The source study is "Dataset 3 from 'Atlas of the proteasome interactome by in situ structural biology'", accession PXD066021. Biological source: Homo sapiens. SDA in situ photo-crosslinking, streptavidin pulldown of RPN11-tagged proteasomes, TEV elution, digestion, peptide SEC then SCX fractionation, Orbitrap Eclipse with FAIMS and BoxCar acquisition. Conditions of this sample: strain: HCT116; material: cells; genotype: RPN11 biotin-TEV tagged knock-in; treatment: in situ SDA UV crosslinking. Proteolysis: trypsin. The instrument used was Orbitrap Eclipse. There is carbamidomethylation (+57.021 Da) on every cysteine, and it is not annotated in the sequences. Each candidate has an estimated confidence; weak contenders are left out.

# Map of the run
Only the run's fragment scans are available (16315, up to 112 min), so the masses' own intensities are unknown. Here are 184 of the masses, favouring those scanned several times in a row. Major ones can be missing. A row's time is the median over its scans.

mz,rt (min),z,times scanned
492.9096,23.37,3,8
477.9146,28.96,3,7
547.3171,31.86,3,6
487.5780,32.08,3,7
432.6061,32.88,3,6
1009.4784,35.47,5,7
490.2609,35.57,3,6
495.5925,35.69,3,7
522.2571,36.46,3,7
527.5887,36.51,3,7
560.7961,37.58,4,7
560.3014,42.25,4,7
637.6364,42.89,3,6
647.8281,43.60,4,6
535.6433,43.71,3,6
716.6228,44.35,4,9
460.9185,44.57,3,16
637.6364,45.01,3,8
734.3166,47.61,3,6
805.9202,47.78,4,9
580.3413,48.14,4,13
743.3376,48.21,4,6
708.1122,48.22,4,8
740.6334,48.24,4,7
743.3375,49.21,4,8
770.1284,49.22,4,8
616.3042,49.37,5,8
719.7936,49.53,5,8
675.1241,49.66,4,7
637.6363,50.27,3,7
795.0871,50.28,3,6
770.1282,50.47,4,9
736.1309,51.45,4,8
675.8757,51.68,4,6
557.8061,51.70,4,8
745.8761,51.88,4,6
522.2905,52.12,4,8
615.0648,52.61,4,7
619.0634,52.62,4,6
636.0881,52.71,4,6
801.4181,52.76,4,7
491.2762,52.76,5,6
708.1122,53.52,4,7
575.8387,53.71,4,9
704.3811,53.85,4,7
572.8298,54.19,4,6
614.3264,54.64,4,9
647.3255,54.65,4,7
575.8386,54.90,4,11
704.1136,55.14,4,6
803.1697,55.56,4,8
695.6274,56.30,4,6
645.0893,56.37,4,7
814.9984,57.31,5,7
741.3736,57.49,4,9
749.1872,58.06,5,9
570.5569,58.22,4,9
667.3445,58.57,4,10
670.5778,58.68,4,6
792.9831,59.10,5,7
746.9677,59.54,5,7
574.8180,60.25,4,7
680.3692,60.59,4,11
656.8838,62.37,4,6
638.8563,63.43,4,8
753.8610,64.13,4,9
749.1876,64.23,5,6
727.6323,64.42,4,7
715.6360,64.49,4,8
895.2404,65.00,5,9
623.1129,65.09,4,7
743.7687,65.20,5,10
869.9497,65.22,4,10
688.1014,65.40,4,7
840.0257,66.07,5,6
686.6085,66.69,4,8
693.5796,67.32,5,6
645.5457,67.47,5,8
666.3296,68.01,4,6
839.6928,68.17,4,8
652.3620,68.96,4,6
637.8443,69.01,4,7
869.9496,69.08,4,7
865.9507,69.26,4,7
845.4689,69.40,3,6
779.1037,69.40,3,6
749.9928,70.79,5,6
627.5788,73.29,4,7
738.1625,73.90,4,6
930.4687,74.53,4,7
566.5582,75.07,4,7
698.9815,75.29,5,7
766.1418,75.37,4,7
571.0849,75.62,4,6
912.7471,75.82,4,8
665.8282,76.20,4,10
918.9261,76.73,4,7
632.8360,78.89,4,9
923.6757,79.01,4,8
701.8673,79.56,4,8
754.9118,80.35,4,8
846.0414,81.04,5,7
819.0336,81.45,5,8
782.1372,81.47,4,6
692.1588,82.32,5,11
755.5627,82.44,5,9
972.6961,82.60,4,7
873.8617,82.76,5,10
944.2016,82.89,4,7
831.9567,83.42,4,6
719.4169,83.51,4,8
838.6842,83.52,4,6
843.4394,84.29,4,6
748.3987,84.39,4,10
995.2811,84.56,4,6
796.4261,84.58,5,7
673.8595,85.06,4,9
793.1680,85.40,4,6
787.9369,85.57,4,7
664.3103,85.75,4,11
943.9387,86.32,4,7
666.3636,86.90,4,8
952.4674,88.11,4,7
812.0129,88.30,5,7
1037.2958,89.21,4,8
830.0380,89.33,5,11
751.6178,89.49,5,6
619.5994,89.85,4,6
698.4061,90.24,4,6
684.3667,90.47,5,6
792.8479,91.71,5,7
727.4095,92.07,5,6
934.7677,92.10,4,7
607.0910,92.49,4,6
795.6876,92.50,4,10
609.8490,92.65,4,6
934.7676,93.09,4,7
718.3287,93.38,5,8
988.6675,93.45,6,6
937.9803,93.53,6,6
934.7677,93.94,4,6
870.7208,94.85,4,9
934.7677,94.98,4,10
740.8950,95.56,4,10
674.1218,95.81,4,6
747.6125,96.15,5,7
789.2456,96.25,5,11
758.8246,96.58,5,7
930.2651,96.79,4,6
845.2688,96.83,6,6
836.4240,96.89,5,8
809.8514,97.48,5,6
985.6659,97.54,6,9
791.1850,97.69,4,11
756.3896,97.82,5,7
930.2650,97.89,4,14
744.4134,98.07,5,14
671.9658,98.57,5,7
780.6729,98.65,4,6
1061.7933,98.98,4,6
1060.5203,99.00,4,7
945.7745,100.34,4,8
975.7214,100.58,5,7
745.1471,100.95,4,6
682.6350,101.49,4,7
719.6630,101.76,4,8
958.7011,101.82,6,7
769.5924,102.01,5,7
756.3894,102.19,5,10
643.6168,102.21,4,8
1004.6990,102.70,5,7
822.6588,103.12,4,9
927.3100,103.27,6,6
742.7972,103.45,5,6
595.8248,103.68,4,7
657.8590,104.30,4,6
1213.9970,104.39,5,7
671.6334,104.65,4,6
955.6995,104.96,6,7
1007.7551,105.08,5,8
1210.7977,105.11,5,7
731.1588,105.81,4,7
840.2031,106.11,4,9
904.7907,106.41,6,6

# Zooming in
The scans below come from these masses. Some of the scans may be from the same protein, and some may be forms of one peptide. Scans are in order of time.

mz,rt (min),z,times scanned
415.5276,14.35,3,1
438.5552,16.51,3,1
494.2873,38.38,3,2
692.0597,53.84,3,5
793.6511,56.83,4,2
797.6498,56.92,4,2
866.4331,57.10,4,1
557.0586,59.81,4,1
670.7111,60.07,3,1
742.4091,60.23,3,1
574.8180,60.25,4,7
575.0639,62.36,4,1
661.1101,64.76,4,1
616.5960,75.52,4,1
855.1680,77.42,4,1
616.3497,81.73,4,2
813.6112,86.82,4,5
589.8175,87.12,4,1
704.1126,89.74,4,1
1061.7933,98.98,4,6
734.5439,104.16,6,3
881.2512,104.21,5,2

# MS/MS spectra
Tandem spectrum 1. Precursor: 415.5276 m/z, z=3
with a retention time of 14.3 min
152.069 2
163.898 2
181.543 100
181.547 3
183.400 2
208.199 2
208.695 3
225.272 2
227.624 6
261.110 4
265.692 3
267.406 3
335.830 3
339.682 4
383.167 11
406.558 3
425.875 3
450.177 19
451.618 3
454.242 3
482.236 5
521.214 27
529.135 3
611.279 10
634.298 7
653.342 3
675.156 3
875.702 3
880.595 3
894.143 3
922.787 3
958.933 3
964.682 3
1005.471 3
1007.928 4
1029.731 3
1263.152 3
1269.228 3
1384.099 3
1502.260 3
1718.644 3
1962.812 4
Ions assigned:
450.177 y3 +CRD
521.214 y4 +A
261.110 y4^2
634.298 y5 +L
383.167 b4
482.236 b5 +V
611.279 b6 +E
454.242 a5
Interpretation: SSHAVELACRD [99%]

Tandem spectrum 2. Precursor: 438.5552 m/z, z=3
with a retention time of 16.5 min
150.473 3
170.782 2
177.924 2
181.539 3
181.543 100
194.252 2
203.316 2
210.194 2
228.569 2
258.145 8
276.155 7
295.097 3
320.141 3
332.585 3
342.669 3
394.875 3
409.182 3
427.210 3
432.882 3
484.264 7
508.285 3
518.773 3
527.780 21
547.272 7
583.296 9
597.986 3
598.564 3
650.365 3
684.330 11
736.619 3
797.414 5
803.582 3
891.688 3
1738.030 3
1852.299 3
Ions assigned:
276.155 y2 +EK
547.272 y5 +AAE
684.330 y6 +H
342.669 y6^2
797.414 y7 +I
484.264 y9^2 +GI
527.780 y10^2 +S
394.875 y11^3 +Q
258.145 y2-18
518.773 y10-18^2
583.296 y11-17^2
432.882 parent-17^3
409.182 int HAAE
Interpretation: MQSGIIHAAEEK [99%]

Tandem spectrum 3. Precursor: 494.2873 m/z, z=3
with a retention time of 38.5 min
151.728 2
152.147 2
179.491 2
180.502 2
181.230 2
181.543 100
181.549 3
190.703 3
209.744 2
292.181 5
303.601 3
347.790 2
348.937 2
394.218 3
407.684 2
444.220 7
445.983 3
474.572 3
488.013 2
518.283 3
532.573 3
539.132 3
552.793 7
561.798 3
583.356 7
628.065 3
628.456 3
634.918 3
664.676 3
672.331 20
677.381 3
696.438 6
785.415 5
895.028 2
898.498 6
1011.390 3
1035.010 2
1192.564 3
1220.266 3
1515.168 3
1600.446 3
Ions assigned:
583.356 y5
292.181 y5^2
696.438 y6 +L
444.220 b4
672.331 b6 +ID
785.415 b7 +I
898.498 b8 +L
518.283 b9^2 +H
561.798 b10^2 +S
552.793 b10-18^2
Interpretation: REASIDILHSIVK [99%]

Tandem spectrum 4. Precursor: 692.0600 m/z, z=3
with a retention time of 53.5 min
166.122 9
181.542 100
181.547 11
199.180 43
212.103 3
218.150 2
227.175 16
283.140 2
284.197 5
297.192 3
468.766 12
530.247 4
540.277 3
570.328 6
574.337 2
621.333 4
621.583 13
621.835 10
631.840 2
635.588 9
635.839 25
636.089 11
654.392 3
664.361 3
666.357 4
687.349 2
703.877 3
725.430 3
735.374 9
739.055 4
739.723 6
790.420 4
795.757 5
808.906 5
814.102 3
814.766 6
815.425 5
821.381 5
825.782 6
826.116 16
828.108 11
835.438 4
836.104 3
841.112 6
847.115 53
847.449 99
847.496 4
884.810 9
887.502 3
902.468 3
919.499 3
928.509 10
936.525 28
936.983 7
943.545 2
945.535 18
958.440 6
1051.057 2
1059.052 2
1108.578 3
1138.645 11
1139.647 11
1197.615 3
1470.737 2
Ions assigned: no ion series assigned
Interpretation: unknown

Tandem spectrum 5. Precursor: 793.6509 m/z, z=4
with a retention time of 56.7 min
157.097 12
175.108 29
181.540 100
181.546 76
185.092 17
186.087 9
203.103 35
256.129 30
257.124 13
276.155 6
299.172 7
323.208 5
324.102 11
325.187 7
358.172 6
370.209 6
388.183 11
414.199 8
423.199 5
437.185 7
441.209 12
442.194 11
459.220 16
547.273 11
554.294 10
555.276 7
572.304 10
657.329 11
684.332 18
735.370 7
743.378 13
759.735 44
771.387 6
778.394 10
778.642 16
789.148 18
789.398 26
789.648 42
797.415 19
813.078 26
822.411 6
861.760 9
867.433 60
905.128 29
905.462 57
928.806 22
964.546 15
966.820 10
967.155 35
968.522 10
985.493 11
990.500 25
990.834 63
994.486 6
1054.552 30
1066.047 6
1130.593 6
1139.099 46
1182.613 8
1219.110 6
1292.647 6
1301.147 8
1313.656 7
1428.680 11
Relative to scan 2, the neutral mass is about 1857.93 Da heavier. Shared peaks include scan 2's y2, y5, y6 and y7.
Ions assigned:
276.155 y2 +EK
547.273 y5 +AAE
684.332 y6 +H
797.415 y7 +I
1054.552 y10 +SGI
1182.613 y11 +Q
1313.656 y12 +M
657.329 y12^2
1428.680 y13 +D
771.387 y14^2 +L
1139.099 y21^2
759.735 y21^3
1219.110 y22^2 +C
813.078 y22^3
867.433 y23^3 +Y
905.128 y24^3 +I
928.806 y25^3 +A
966.820 y26^3 +N
990.500 y27^3 +A
203.103 b2 +TT
388.183 b4 +AN
459.220 b5 +A
572.304 b6 +I
735.370 b7 +Y
1130.593 y21-17^2
185.092 b2-18
256.129 b3-18
441.209 b5-18
442.194 b5-17
554.294 b6-18
555.276 b6-17
175.108 a2
789.148 parent-18^4
789.398 parent-17^4
186.087 int AN
257.124 int ANA
299.172 int NAI
323.208 int PPK
324.102 int YC
358.172 int TANA
370.209 int ANAI
437.185 int IYC
789.648 parent-17^4 isotope
905.462 y24^3 isotope
990.834 y27^3 isotope
Interpretation: TTANAIYCPPKLQATLDMQSGIIHAAEEK [99%]

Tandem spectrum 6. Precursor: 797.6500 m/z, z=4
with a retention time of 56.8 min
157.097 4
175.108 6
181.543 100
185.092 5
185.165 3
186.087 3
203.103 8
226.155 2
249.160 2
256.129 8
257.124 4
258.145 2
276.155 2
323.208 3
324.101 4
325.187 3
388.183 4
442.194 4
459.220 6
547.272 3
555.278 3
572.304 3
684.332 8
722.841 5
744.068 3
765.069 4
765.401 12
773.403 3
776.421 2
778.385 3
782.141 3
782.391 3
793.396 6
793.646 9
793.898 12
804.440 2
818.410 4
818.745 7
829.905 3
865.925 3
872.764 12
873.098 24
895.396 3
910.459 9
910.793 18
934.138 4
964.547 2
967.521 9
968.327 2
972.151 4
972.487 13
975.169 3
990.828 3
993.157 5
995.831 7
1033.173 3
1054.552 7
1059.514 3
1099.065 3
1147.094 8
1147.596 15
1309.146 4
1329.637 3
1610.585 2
Against scan 5, the neutral mass is about 16.00 Da heavier. The peaks in common include scan 5's b2, b4, b5, b6, y2, y5, y6 and y10. Shifted by that mass, divided by the ion's charge: scan 5's y12 to 1329.637, y21^2 to 1147.094, y21^3 to 765.069, y22^3 to 818.410, y23^3 to 872.764.
Ions assigned:
276.155 y2 +EK
547.272 y5 +AAE
684.332 y6 +H
967.521 y9 +GII
1054.552 y10 +S
1329.637 y12 +M(+15.99)Q
722.841 y13^2 +D
829.905 y15^2 +TL
1147.094 y21^2
765.069 y21^3
818.410 y22^3 +C
872.764 y23^3 +Y
910.459 y24^3 +I
934.138 y25^3 +A
972.151 y26^3 +N
995.831 y27^3 +A
203.103 b2 +TT
388.183 b4 +AN
459.220 b5 +A
572.304 b6 +I
895.396 b8 +YC
258.145 y2-18
185.092 b2-18
256.129 b3-18
442.194 b5-17
555.278 b6-17
175.108 a2
793.396 parent-17^4
257.124 int ANA
323.208 int PPK
793.646 parent-17^4 isotope
793.898 parent-17^4 2nd isotope
818.745 y22^3 isotope
873.098 y23^3 isotope
910.793 y24^3 isotope
972.487 y26^3 isotope
1147.596 y21^2 isotope
Interpretation: TTANAIYCPPKLQATLDM(+15.99)QSGIIHAAEEK [99%]

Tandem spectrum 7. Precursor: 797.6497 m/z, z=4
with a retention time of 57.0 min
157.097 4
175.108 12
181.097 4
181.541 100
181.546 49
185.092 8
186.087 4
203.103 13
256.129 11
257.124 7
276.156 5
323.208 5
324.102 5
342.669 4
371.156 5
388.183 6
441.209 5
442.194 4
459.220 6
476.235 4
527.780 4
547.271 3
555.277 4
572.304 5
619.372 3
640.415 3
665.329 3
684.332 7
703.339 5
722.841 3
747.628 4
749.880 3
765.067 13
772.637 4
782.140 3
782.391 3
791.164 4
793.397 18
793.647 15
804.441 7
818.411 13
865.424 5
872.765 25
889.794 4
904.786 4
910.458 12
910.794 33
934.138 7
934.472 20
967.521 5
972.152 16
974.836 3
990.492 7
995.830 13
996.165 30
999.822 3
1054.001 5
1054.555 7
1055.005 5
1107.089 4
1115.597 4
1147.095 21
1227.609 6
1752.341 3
Same precursor as scan 6 and at about the same time. The peaks in common include scan 6's y21^2, y21^3, y22^3, y23^3, y24^3, y25^3, y26^3 and y27^3.
Ions assigned:
276.156 y2 +EK
476.235 y4 +AE
547.271 y5 +A
684.332 y6 +H
342.669 y6^2
967.521 y9 +GII
1054.555 y10 +S
527.780 y10^2
665.329 y12^2 +M(+15.99)Q
722.841 y13^2 +D
865.424 y16^2 +ATL
1147.095 y21^2
765.067 y21^3
818.411 y22^3 +C
872.765 y23^3 +Y
910.458 y24^3 +I
934.138 y25^3 +A
972.152 y26^3 +N
995.830 y27^3 +A
203.103 b2 +TT
388.183 b4 +AN
459.220 b5 +A
572.304 b6 +I
904.786 b25^3
185.092 b2-18
256.129 b3-18
371.156 b4-17
441.209 b5-18
442.194 b5-17
555.277 b6-17
175.108 a2
793.397 parent-17^4
186.087 int AN
257.124 int ANA
323.208 int PPK
324.102 int YC
793.647 parent-17^4 isotope
910.794 y24^3 isotope
934.472 y25^3 isotope
996.165 y27^3 isotope
Interpretation: TTANAIYCPPKLQATLDM(+15.99)QSGIIHAAEEK [99%]

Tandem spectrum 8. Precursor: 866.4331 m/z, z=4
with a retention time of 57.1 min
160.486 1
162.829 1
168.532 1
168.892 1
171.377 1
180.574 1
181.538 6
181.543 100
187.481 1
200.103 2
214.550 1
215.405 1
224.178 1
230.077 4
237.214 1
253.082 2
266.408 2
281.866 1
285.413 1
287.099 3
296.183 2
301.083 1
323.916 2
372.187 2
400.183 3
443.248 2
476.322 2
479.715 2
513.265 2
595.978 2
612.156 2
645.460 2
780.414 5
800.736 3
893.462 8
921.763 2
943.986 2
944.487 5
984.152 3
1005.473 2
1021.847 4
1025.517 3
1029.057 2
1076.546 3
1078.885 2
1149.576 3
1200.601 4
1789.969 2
Ions assigned:
780.414 y15^2
893.462 y17^2 +PE
595.978 y17^3
943.986 y18^2 +T
1025.517 y19^2 +Y
1149.576 y21^2 +FT
984.152 y27^3
1021.847 y28^3 +I
230.077 b2 +ND
287.099 b3 +G
400.183 b4 +I
513.265 b5 +I
372.187 a4
944.487 y18^2 isotope
Interpretation: NDGIIYSTSLTFTYTPEPGPRPHCSAAGAILR [90%]

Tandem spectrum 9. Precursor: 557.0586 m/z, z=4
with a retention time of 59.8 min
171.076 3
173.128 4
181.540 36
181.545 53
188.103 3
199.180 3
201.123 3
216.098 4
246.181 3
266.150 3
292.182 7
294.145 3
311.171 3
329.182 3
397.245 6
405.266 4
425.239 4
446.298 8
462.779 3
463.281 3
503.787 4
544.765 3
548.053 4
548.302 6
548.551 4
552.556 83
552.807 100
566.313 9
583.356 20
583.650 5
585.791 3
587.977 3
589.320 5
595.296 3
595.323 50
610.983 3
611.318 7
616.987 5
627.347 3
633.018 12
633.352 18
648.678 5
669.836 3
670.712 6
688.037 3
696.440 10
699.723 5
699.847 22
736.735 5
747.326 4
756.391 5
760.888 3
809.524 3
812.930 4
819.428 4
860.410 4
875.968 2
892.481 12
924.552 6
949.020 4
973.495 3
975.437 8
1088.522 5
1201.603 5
Relative to scan 3, this peptide measures about 744.37 Da heavier. Shared peaks include that scan's y5, y5^2 and y6.
Ions assigned:
246.181 y2 +VK
446.298 y4 +SI
583.356 y5 +H
292.182 y5^2
696.440 y6 +L
809.524 y7 +I
405.266 y7^2
924.552 y8 +D
462.779 y8^2
566.313 y15^3
892.481 y16^2 +S
595.323 y16^3
949.020 y17^2 +L
633.018 y17^3
670.712 y18^3 +L
699.723 y19^3 +S
216.098 b2 +QS
329.182 b3 +L
311.171 b3-18
425.239 b4-17
585.791 b11-18^2
699.847 b13-18^2
756.391 b14-18^2
812.930 b15-18^2
188.103 a2
552.556 parent-18^4
552.807 parent-17^4
173.128 int SL-28
201.123 int SL
633.352 y17^3 isotope
Interpretation: QSLLSTDREASIDILHSIVK [99%]

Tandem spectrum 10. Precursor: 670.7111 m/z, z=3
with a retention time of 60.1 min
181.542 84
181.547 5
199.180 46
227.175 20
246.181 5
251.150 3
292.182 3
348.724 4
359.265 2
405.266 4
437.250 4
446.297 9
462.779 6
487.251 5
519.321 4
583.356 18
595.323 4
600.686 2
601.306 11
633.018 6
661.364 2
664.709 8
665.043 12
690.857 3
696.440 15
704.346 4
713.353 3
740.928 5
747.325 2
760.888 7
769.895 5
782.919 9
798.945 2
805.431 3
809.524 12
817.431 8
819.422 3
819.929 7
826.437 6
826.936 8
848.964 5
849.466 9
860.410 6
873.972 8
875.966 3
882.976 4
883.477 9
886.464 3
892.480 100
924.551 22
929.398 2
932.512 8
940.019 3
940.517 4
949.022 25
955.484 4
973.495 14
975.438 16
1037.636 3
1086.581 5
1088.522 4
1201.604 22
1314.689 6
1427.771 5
Against scan 9, this peptide measures about 215.09 Da lighter. The peaks in common include scan 9's y7, y7^2, y8, y8^2, y16^2, y16^3, y17^2 and y17^3.
Ions assigned:
246.181 y2 +VK
359.265 y3 +I
446.297 y4 +S
583.356 y5 +H
292.182 y5^2
696.440 y6 +L
348.724 y6^2
809.524 y7 +I
405.266 y7^2
924.551 y8 +D
462.779 y8^2
1037.636 y9 +I
519.321 y9^2
740.928 y13^2
848.964 y15^2 +TD
892.480 y16^2 +S
595.323 y16^3
949.022 y17^2 +L
633.018 y17^3
227.175 b2 +LL
886.464 b8
973.495 b9 +S
487.251 b9^2
1086.581 b10 +I
1201.604 b11 +D
601.306 b11^2
1314.689 b12 +I
1427.771 b13 +L
782.919 b14^2 +H
826.437 b15^2 +S
882.976 b16^2 +I
932.512 b17^2 +V
883.477 y16-18^2
940.019 y17-18^2
940.517 y17-17^2
955.484 b9-18
817.431 b15-18^2
873.972 b16-18^2
199.180 a2
664.709 parent-18^3
665.043 parent-17^3
251.150 int LH
437.250 int HSIV
826.936 b15^2 isotope
849.466 y15^2 isotope
Interpretation: LLSTDREASIDILHSIVK [99%]

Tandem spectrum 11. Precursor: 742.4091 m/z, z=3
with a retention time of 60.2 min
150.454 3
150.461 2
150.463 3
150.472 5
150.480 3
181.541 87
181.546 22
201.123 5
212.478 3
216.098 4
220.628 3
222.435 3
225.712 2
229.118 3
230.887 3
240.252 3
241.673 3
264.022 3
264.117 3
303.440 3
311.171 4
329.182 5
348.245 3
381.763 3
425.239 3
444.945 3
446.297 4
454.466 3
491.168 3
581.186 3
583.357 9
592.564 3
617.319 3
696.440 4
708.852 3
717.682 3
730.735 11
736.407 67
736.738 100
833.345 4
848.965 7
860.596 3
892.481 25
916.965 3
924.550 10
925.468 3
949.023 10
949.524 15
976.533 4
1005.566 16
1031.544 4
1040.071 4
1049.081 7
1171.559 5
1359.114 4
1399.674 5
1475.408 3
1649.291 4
The same neutral mass as scan 9, at another charge and at about the same time. Recurring here: that scan's b2, b3, y4, y5, y6, y8, y16^2 and y17^2.
Ions assigned:
446.297 y4
583.357 y5 +H
696.440 y6 +L
924.550 y8 +DI
848.965 y15^2
892.481 y16^2 +S
949.023 y17^2 +L
1005.566 y18^2 +L
1049.081 y19^2 +S
216.098 b2 +QS
329.182 b3 +L
708.852 b13^2
311.171 b3-18
425.239 b4-17
1171.559 b11-17
1399.674 b13-17
925.468 b17-17^2
1031.544 b19-17^2
736.407 parent-18^3
736.738 parent-17^3
201.123 int SL
229.118 int ID
949.524 y17^2 isotope
Interpretation: QSLLSTDREASIDILHSIVK [99%]

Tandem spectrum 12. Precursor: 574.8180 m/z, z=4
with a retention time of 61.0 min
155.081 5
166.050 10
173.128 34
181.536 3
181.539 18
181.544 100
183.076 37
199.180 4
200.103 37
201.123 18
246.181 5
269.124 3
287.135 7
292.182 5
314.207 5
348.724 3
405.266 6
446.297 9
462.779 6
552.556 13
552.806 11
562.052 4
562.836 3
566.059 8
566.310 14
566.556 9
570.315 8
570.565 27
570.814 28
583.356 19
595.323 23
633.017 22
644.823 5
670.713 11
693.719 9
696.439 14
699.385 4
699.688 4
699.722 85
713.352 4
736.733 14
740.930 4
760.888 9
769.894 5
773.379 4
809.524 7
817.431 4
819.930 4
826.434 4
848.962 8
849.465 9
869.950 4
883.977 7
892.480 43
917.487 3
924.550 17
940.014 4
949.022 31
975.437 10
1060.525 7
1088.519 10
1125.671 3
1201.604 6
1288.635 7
Relative to scan 11, this peptide measures about 71.04 Da heavier. Shared peaks include scan 11's y4, y5, y6, y8, y15^2, y16^2 and y17^2. Moved by the same mass: that scan's b2 to 287.135 (b3 here).
Ions assigned:
246.181 y2 +VK
446.297 y4 +SI
583.356 y5 +H
292.182 y5^2
696.439 y6 +L
348.724 y6^2
809.524 y7 +I
405.266 y7^2
924.550 y8 +D
462.779 y8^2
562.836 y10^2 +SI
740.930 y13^2 +REA
848.962 y15^2 +TD
566.310 y15^3
892.480 y16^2 +S
595.323 y16^3
949.022 y17^2 +L
633.017 y17^3
670.713 y18^3 +L
699.722 y19^3 +S
200.103 b2 +AQ
287.135 b3 +S
940.014 y17-18^2
183.076 b2-17
269.124 b3-18
570.315 parent-18^4
570.565 parent-17^4
173.128 int SL-28
201.123 int SL
314.207 int SLL
570.814 parent-17^4 isotope
849.465 y15^2 isotope
Interpretation: AQSLLSTDREASIDILHSIVK [99%]

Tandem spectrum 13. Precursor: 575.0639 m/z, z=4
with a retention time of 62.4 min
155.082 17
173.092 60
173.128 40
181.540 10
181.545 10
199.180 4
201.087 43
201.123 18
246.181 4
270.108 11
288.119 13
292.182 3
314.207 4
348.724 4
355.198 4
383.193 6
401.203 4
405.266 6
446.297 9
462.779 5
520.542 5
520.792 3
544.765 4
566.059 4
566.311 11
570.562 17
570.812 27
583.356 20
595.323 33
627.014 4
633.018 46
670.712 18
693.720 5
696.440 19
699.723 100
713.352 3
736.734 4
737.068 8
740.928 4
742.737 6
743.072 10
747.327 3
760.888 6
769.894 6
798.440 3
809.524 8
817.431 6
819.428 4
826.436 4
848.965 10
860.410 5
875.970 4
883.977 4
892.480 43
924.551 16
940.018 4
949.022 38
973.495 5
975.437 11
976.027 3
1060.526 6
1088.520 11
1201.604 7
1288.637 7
Against scan 12, the neutral mass is about 0.98 Da heavier. Recurring here: that scan's y15^2, y15^3, y16^2, y16^3, y17^2, y17^3, y18^3 and y19^3. Moved by the same mass: scan 12's b2 to 201.087, b3 to 288.119.
Ions assigned:
246.181 y2 +VK
446.297 y4 +SI
583.356 y5 +H
292.182 y5^2
696.440 y6 +L
348.724 y6^2
809.524 y7 +I
405.266 y7^2
924.551 y8 +D
462.779 y8^2
740.928 y13^2
798.440 y14^2 +D
848.965 y15^2 +T
566.311 y15^3
892.480 y16^2 +S
595.323 y16^3
949.022 y17^2 +L
633.018 y17^3
670.712 y18^3 +L
699.723 y19^3 +S
742.737 y20^3 +Q(+0.98)
201.087 b2 +AQ(+0.98)
288.119 b3 +S
401.203 b4 +L
973.495 b9
940.018 y17-18^2
270.108 b3-18
383.193 b4-18
173.092 a2
570.562 parent-18^4
570.812 parent-17^4
173.128 int SL-28
201.123 int SL
314.207 int SLL
743.072 y20^3 isotope
Interpretation: AQ(+0.98)SLLSTDREASIDILHSIVK [98%]

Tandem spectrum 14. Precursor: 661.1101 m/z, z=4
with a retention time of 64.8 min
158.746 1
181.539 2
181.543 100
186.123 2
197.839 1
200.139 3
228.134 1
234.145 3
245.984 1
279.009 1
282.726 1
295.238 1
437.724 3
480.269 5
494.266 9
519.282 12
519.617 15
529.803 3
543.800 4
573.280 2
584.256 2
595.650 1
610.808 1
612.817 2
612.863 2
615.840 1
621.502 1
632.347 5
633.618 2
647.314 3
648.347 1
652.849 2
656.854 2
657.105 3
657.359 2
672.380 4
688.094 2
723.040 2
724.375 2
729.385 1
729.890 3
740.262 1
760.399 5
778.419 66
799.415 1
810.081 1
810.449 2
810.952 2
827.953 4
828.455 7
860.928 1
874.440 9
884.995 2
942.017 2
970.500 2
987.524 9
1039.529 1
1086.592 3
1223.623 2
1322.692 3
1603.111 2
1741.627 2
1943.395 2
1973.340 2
Ions assigned:
234.145 y2 +SK
615.840 y11^2
672.380 y12^2 +I
729.890 y13^2 +D
778.419 y14^2 +P
519.282 y14^3
827.953 y15^2 +V
647.314 b6
760.399 b7 +L
874.440 b8 +N
437.724 b8^2
987.524 b9 +L
494.266 b9^2
1086.592 b10 +V
543.800 b10^2
970.500 b9-17
656.854 parent-17^4
186.123 int GK
200.139 int LN-28
228.134 int LN
584.256 int PDIEE
519.617 y14^3 isotope
657.105 parent-17^4 isotope
657.359 parent-17^4 2nd isotope
828.455 y15^2 isotope
Interpretation: AGKNEFLNLVPDIEEIRPSSVVSK [90%]

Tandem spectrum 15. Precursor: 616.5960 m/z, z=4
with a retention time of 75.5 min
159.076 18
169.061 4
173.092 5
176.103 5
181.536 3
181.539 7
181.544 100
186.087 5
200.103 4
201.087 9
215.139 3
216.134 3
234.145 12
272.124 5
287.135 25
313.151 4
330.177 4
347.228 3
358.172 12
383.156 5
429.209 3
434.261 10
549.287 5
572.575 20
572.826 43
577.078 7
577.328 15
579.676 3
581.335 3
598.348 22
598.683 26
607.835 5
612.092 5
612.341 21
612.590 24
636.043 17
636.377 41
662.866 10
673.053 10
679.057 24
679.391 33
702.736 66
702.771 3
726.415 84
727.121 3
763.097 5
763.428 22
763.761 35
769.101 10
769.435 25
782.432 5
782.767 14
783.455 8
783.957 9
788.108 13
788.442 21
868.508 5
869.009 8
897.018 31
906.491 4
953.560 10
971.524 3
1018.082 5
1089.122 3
Ions assigned:
234.145 y2 +SK
347.228 y3 +I
434.261 y4 +S
549.287 y5 +N(+0.98)
906.491 y8 +PFL
581.335 y10^2 +VR
662.866 y11^2 +Y
783.455 y13^2 +LK
868.508 y15^2 +GL
897.018 y16^2 +G
598.348 y16^3
953.560 y17^2 +L
636.043 y17^3
1018.082 y18^2 +E
679.057 y18^3
702.736 y19^3 +A
1089.122 y20^2 +A
726.415 y20^3
769.101 y21^3 +Q
577.078 y21^4
788.108 y22^3 +G
159.076 b2 +TG
287.135 b3 +Q
358.172 b4 +A
429.209 b5 +A
216.134 y2-18
572.826 y10-17^2
330.177 a4
612.092 parent-18^4
612.341 parent-17^4
173.092 int AE-28
186.087 int GQ
200.103 int QA
201.087 int AE
272.124 int AAE
577.328 y21^4 isotope
598.683 y16^3 isotope
612.590 parent-17^4 isotope
679.391 y18^3 isotope
769.435 y21^3 isotope
783.957 y13^2 isotope
788.442 y22^3 isotope
869.009 y15^2 isotope
Interpretation: TGQAAELGGLLKYVRPFLN(+0.98)SISK [99%]

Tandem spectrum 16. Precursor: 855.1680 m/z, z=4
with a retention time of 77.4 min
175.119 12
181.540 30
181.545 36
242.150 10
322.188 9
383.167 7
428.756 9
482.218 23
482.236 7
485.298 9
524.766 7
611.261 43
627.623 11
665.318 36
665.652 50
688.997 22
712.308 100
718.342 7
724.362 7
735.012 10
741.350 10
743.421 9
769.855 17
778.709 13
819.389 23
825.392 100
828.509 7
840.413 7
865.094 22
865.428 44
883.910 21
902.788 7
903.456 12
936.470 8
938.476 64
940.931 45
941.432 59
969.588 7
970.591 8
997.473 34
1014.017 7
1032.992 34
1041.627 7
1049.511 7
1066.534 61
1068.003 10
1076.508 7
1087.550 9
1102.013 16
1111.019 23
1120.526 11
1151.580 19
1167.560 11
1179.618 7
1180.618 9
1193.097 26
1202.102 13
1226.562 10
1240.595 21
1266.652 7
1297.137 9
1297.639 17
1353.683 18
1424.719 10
Ions assigned:
175.119 y1 +R
322.188 y2 +F
482.218 y3 +C
611.261 y4 +E
712.308 y5 +T
825.392 y6 +I
938.476 y7 +L
1066.534 y8 +Q
1179.618 y9 +L
1266.652 y10 +S
1353.683 y11 +S
1424.719 y12 +A
383.167 b4
482.236 b5 +V
724.362 b7 +EL
1226.562 b11
769.855 b14^2 +PSQ
819.389 b15^2 +V
883.910 b16^2 +E
940.931 b17^2 +N
627.623 b17^3
997.473 b18^2 +L
665.318 b18^3
1032.992 b19^2 +A
688.997 b19^3
1076.508 b20^2 +S
1240.595 b23^2 +SLQ
1297.137 b24^2 +L
865.094 b24^3
902.788 b25^3 +I
936.470 b26^3 +T
1049.511 y8-17
524.766 y8-18^2
1087.550 y19-18^2
1068.003 b20-17^2
1111.019 b21-18^2
1167.560 b22-18^2
242.150 int LQ
665.652 b18^3 isotope
865.428 b24^3 isotope
941.432 b17^2 isotope
1180.618 y9 isotope
1297.639 b24^2 isotope
Interpretation: SSHAVELACRDPSQVENLASSLQLITECFR [99%]

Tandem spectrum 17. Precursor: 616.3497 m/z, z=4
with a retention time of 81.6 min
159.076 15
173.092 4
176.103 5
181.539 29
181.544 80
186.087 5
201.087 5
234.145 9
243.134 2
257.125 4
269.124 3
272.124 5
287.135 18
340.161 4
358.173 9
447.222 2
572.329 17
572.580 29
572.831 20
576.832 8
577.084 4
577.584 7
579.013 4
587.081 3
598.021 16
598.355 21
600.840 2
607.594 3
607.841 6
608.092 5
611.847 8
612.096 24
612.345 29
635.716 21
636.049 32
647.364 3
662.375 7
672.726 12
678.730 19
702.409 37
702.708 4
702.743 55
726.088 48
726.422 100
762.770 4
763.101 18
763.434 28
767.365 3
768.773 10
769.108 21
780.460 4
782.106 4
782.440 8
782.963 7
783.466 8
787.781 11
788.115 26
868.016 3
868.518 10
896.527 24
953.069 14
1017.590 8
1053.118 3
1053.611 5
Against scan 15, this peptide measures about 0.99 Da lighter. The peaks in common include that scan's b2, b3, b4 and y2. Moved by the same mass, divided by the ion's charge: scan 15's y11^2 to 662.375, y13^2 to 782.963, y15^2 to 868.016, y16^2 to 896.527, y16^3 to 598.021.
Ions assigned:
234.145 y2 +SK
662.375 y11^2
726.422 y12^2 +K
782.963 y13^2 +L
868.016 y15^2 +GL
579.013 y15^3
896.527 y16^2 +G
598.021 y16^3
953.069 y17^2 +L
635.716 y17^3
1017.590 y18^2 +E
678.730 y18^3
1053.118 y19^2 +A
702.409 y19^3
726.088 y20^3 +A
768.773 y21^3 +Q
576.832 y21^4
787.781 y22^3 +G
159.076 b2 +TG
287.135 b3 +Q
358.173 b4 +A
572.329 y10-17^2
269.124 b3-18
340.161 b4-18
767.365 b9-18
611.847 parent-18^4
612.096 parent-17^4
173.092 int AE-28
186.087 int GQ
201.087 int AE
243.134 int EL
257.125 int GQA
272.124 int AAE
572.831 y10-17^2 isotope
577.084 y21^4 isotope
598.355 y16^3 isotope
612.345 parent-17^4 isotope
636.049 y17^3 isotope
702.743 y19^3 isotope
769.108 y21^3 isotope
783.466 y13^2 isotope
788.115 y22^3 isotope
1053.611 y19^2 isotope
Interpretation: TGQAAELGGLLKYVRPFLNSISK [99%]

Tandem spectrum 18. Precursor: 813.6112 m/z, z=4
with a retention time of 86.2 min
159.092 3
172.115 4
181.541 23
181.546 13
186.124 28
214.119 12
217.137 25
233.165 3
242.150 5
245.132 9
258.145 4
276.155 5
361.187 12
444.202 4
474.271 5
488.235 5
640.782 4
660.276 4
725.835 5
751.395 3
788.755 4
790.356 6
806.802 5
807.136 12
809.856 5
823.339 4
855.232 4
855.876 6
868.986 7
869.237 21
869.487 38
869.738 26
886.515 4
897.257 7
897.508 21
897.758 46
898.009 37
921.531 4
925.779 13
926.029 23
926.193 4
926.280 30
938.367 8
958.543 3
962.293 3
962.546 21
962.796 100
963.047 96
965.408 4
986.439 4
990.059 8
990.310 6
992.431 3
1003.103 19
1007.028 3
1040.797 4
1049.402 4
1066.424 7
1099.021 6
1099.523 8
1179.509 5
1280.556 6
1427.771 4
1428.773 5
Ions assigned: no ion series assigned
Interpretation: no peptide assigned

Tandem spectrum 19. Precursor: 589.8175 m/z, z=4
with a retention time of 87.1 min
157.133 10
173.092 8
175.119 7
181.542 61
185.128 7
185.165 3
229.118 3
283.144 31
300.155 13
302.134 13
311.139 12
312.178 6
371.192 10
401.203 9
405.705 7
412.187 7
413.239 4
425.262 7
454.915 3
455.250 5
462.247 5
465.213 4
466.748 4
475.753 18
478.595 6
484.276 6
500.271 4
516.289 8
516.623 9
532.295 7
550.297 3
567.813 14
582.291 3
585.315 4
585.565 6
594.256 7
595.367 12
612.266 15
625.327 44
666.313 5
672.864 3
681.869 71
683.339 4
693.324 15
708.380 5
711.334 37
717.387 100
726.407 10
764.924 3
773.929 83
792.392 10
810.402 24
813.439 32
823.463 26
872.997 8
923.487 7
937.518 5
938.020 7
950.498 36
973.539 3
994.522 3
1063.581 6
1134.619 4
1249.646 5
Ions assigned:
175.119 y1 +R
312.178 y2 +H
425.262 y3 +I
595.367 y5 +GL
726.407 y6 +M
813.439 y7 +S
950.498 y8 +H
475.753 y8^2
1063.581 y9 +I
532.295 y9^2
1134.619 y10 +A
567.813 y10^2
1249.646 y11 +D
625.327 y11^2
681.869 y12^2 +L
454.915 y12^3
717.387 y13^2 +A
478.595 y13^3
773.929 y14^2 +L
516.289 y14^3
823.463 y15^2 +V
872.997 y16^2 +V
937.518 y17^2 +E
311.139 b2 +FY
412.187 b3 +T
612.266 b5 +AE
711.334 b6 +V
810.402 b7 +V
923.487 b8 +L
994.522 b9 +A
466.748 y8-18^2
672.864 y12-18^2
708.380 y13-18^2
764.924 y14-18^2
465.213 b4-18
594.256 b5-18
693.324 b6-18
792.392 b7-18
283.144 a2
683.339 a6
585.315 parent-18^4
585.565 parent-17^4
157.133 int LA-28
173.092 int TA
185.128 int LA
229.118 int EV
300.155 int AEV
302.134 int TAE
371.192 int ALDA
401.203 int TAEV
413.239 int LALD
455.250 y12^3 isotope
516.623 y14^3 isotope
938.020 y17^2 isotope
Interpretation: FYTAEVVLALDAIHSMGLIHR [99%]

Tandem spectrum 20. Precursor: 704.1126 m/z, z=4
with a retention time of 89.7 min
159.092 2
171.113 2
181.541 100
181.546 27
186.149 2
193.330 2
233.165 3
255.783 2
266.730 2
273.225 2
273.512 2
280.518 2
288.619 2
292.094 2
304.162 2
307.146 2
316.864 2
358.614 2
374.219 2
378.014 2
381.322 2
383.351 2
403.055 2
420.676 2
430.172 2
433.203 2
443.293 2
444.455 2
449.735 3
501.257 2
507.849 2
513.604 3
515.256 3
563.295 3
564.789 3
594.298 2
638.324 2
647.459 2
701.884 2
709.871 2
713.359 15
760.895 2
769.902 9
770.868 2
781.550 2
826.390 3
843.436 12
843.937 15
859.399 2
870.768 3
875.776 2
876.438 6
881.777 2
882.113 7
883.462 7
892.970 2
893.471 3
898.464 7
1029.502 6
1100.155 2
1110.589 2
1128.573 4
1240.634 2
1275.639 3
Ions assigned:
304.162 y2 +ER
433.203 y3 +E
883.462 y7
1110.589 y9 +NI
713.359 y11^2 +WE
769.902 y12^2 +I
513.604 y12^3
843.436 y13^2 +F
892.970 y14^2 +V
881.777 y21^3
171.113 b2 +AV
898.464 b8
449.735 b8^2
1029.502 b9 +M
515.256 b9^2
1128.573 b10 +V
564.789 b10^2
1275.639 b11 +F
638.324 b11^2
760.895 y12-18^2
430.172 int WEN
159.092 immonium W
843.937 y13^2 isotope
893.471 y14^2 isotope
Interpretation: AVQDKLDQMVFIWENIHTLVEER [90%]

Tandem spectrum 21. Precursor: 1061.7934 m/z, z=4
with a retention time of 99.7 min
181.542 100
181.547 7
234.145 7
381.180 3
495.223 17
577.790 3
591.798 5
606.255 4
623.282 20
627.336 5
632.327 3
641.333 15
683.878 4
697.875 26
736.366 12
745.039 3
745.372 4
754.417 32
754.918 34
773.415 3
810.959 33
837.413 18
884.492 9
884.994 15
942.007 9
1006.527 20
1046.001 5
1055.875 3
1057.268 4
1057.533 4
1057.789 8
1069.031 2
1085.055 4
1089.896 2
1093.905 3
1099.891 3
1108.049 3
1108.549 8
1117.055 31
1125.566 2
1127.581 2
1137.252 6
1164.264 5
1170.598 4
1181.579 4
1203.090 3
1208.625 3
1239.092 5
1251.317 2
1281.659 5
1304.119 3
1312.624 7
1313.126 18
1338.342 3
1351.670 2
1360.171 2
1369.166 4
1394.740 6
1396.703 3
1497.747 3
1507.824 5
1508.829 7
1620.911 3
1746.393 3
Ions assigned: no ion series assigned
Interpretation: none found

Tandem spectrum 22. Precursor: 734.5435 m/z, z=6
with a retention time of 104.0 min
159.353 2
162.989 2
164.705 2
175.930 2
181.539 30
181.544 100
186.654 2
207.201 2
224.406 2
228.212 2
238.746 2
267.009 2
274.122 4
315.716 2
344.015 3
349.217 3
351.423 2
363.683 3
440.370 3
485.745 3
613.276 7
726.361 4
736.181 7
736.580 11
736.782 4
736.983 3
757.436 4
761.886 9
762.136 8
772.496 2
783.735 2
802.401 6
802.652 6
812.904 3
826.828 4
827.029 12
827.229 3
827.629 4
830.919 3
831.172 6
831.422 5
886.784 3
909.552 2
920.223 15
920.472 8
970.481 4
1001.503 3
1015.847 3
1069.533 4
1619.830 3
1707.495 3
Ions assigned:
757.436 y6
1069.533 y27^3
274.122 b2 +LC
613.276 b6
726.361 b7 +L
970.481 b9 +PF
Interpretation: LCPGGQLPFLLYGTEVHTDTNKIEEFLEAVLCPPRYPK [60%]

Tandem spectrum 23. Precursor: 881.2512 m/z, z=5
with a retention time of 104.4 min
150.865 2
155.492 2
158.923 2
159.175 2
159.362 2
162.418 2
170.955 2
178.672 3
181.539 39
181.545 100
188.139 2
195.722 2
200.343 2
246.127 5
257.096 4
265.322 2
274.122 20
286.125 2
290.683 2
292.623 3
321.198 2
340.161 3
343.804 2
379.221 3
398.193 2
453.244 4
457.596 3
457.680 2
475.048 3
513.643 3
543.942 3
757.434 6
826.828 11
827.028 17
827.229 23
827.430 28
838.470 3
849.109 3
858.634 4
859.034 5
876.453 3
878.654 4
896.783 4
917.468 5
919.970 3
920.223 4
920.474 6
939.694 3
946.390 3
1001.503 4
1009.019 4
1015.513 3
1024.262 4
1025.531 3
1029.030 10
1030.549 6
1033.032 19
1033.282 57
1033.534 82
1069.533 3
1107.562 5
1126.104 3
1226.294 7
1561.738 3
Ions assigned:
757.434 y6
379.221 y6^2
917.468 y7 +C
1030.549 y8 +L
1069.533 y27^3
1226.294 y31^3
858.634 y37^5
274.122 b2 +LC
246.127 a2
Interpretation: LCPGGQLPFLLYGTEVHTDTNKIEEFLEAVLCPPRYPK [60%]

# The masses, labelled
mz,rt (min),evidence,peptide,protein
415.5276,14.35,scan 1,SSHAVELACRD,ATXN10
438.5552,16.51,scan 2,MQSGIIHAAEEK,PSMD11
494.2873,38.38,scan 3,REASIDILHSIVK,PSMD11
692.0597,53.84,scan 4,not assigned,-
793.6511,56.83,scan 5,TTANAIYCPPKLQATLDMQSGIIHAAEEK,PSMD11
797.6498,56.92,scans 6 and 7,TTANAIYCPPKLQATLDM(+15.99)QSGIIHAAEEK,PSMD11
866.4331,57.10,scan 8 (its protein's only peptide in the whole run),NDGIIYSTSLTFTYTPEPGPRPHCSAAGAILR,RBPJ (rests on one peptide)
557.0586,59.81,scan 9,QSLLSTDREASIDILHSIVK,PSMD11
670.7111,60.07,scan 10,LLSTDREASIDILHSIVK,PSMD11
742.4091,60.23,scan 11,QSLLSTDREASIDILHSIVK,PSMD11
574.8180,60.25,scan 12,AQSLLSTDREASIDILHSIVK,PSMD11
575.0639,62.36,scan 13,AQ(+0.98)SLLSTDREASIDILHSIVK,PSMD11
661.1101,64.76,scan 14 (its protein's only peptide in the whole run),AGKNEFLNLVPDIEEIRPSSVVSK,KIF1B (rests on one peptide)
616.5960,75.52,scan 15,TGQAAELGGLLKYVRPFLN(+0.98)SISK,PSMD11
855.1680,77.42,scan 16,SSHAVELACRDPSQVENLASSLQLITECFR,ATXN10
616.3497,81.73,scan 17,TGQAAELGGLLKYVRPFLNSISK,PSMD11
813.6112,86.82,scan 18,not assigned,-
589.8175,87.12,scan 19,FYTAEVVLALDAIHSMGLIHR,ROCK2
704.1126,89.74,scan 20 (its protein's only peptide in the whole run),AVQDKLDQMVFIWENIHTLVEER,DST (rests on one peptide)
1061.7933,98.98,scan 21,not assigned,-
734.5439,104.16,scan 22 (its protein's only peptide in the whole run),LCPGGQLPFLLYGTEVHTDTNKIEEFLEAVLCPPRYPK (uncertain),"CLIC1, if the peptide is right (rests on one peptide)"
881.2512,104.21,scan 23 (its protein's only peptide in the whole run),LCPGGQLPFLLYGTEVHTDTNKIEEFLEAVLCPPRYPK (uncertain),"CLIC1, if the peptide is right (rests on one peptide)"

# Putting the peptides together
- Scans 1 and 16: 2 peptides of Ataxin-10 (ATXN10, Q9UBB4). These scans cover residues 57-86 of its 475 residues.
- Scans 2, 3, 5, 6, 7, 9, 10, 11, 12, 13, 15 and 17: 7 peptides of 26S proteasome non-ATPase regulatory subunit 11 (PSMD11, O00231). These scans cover residues 12-32, 60-82 and 195-223 of its 422 residues.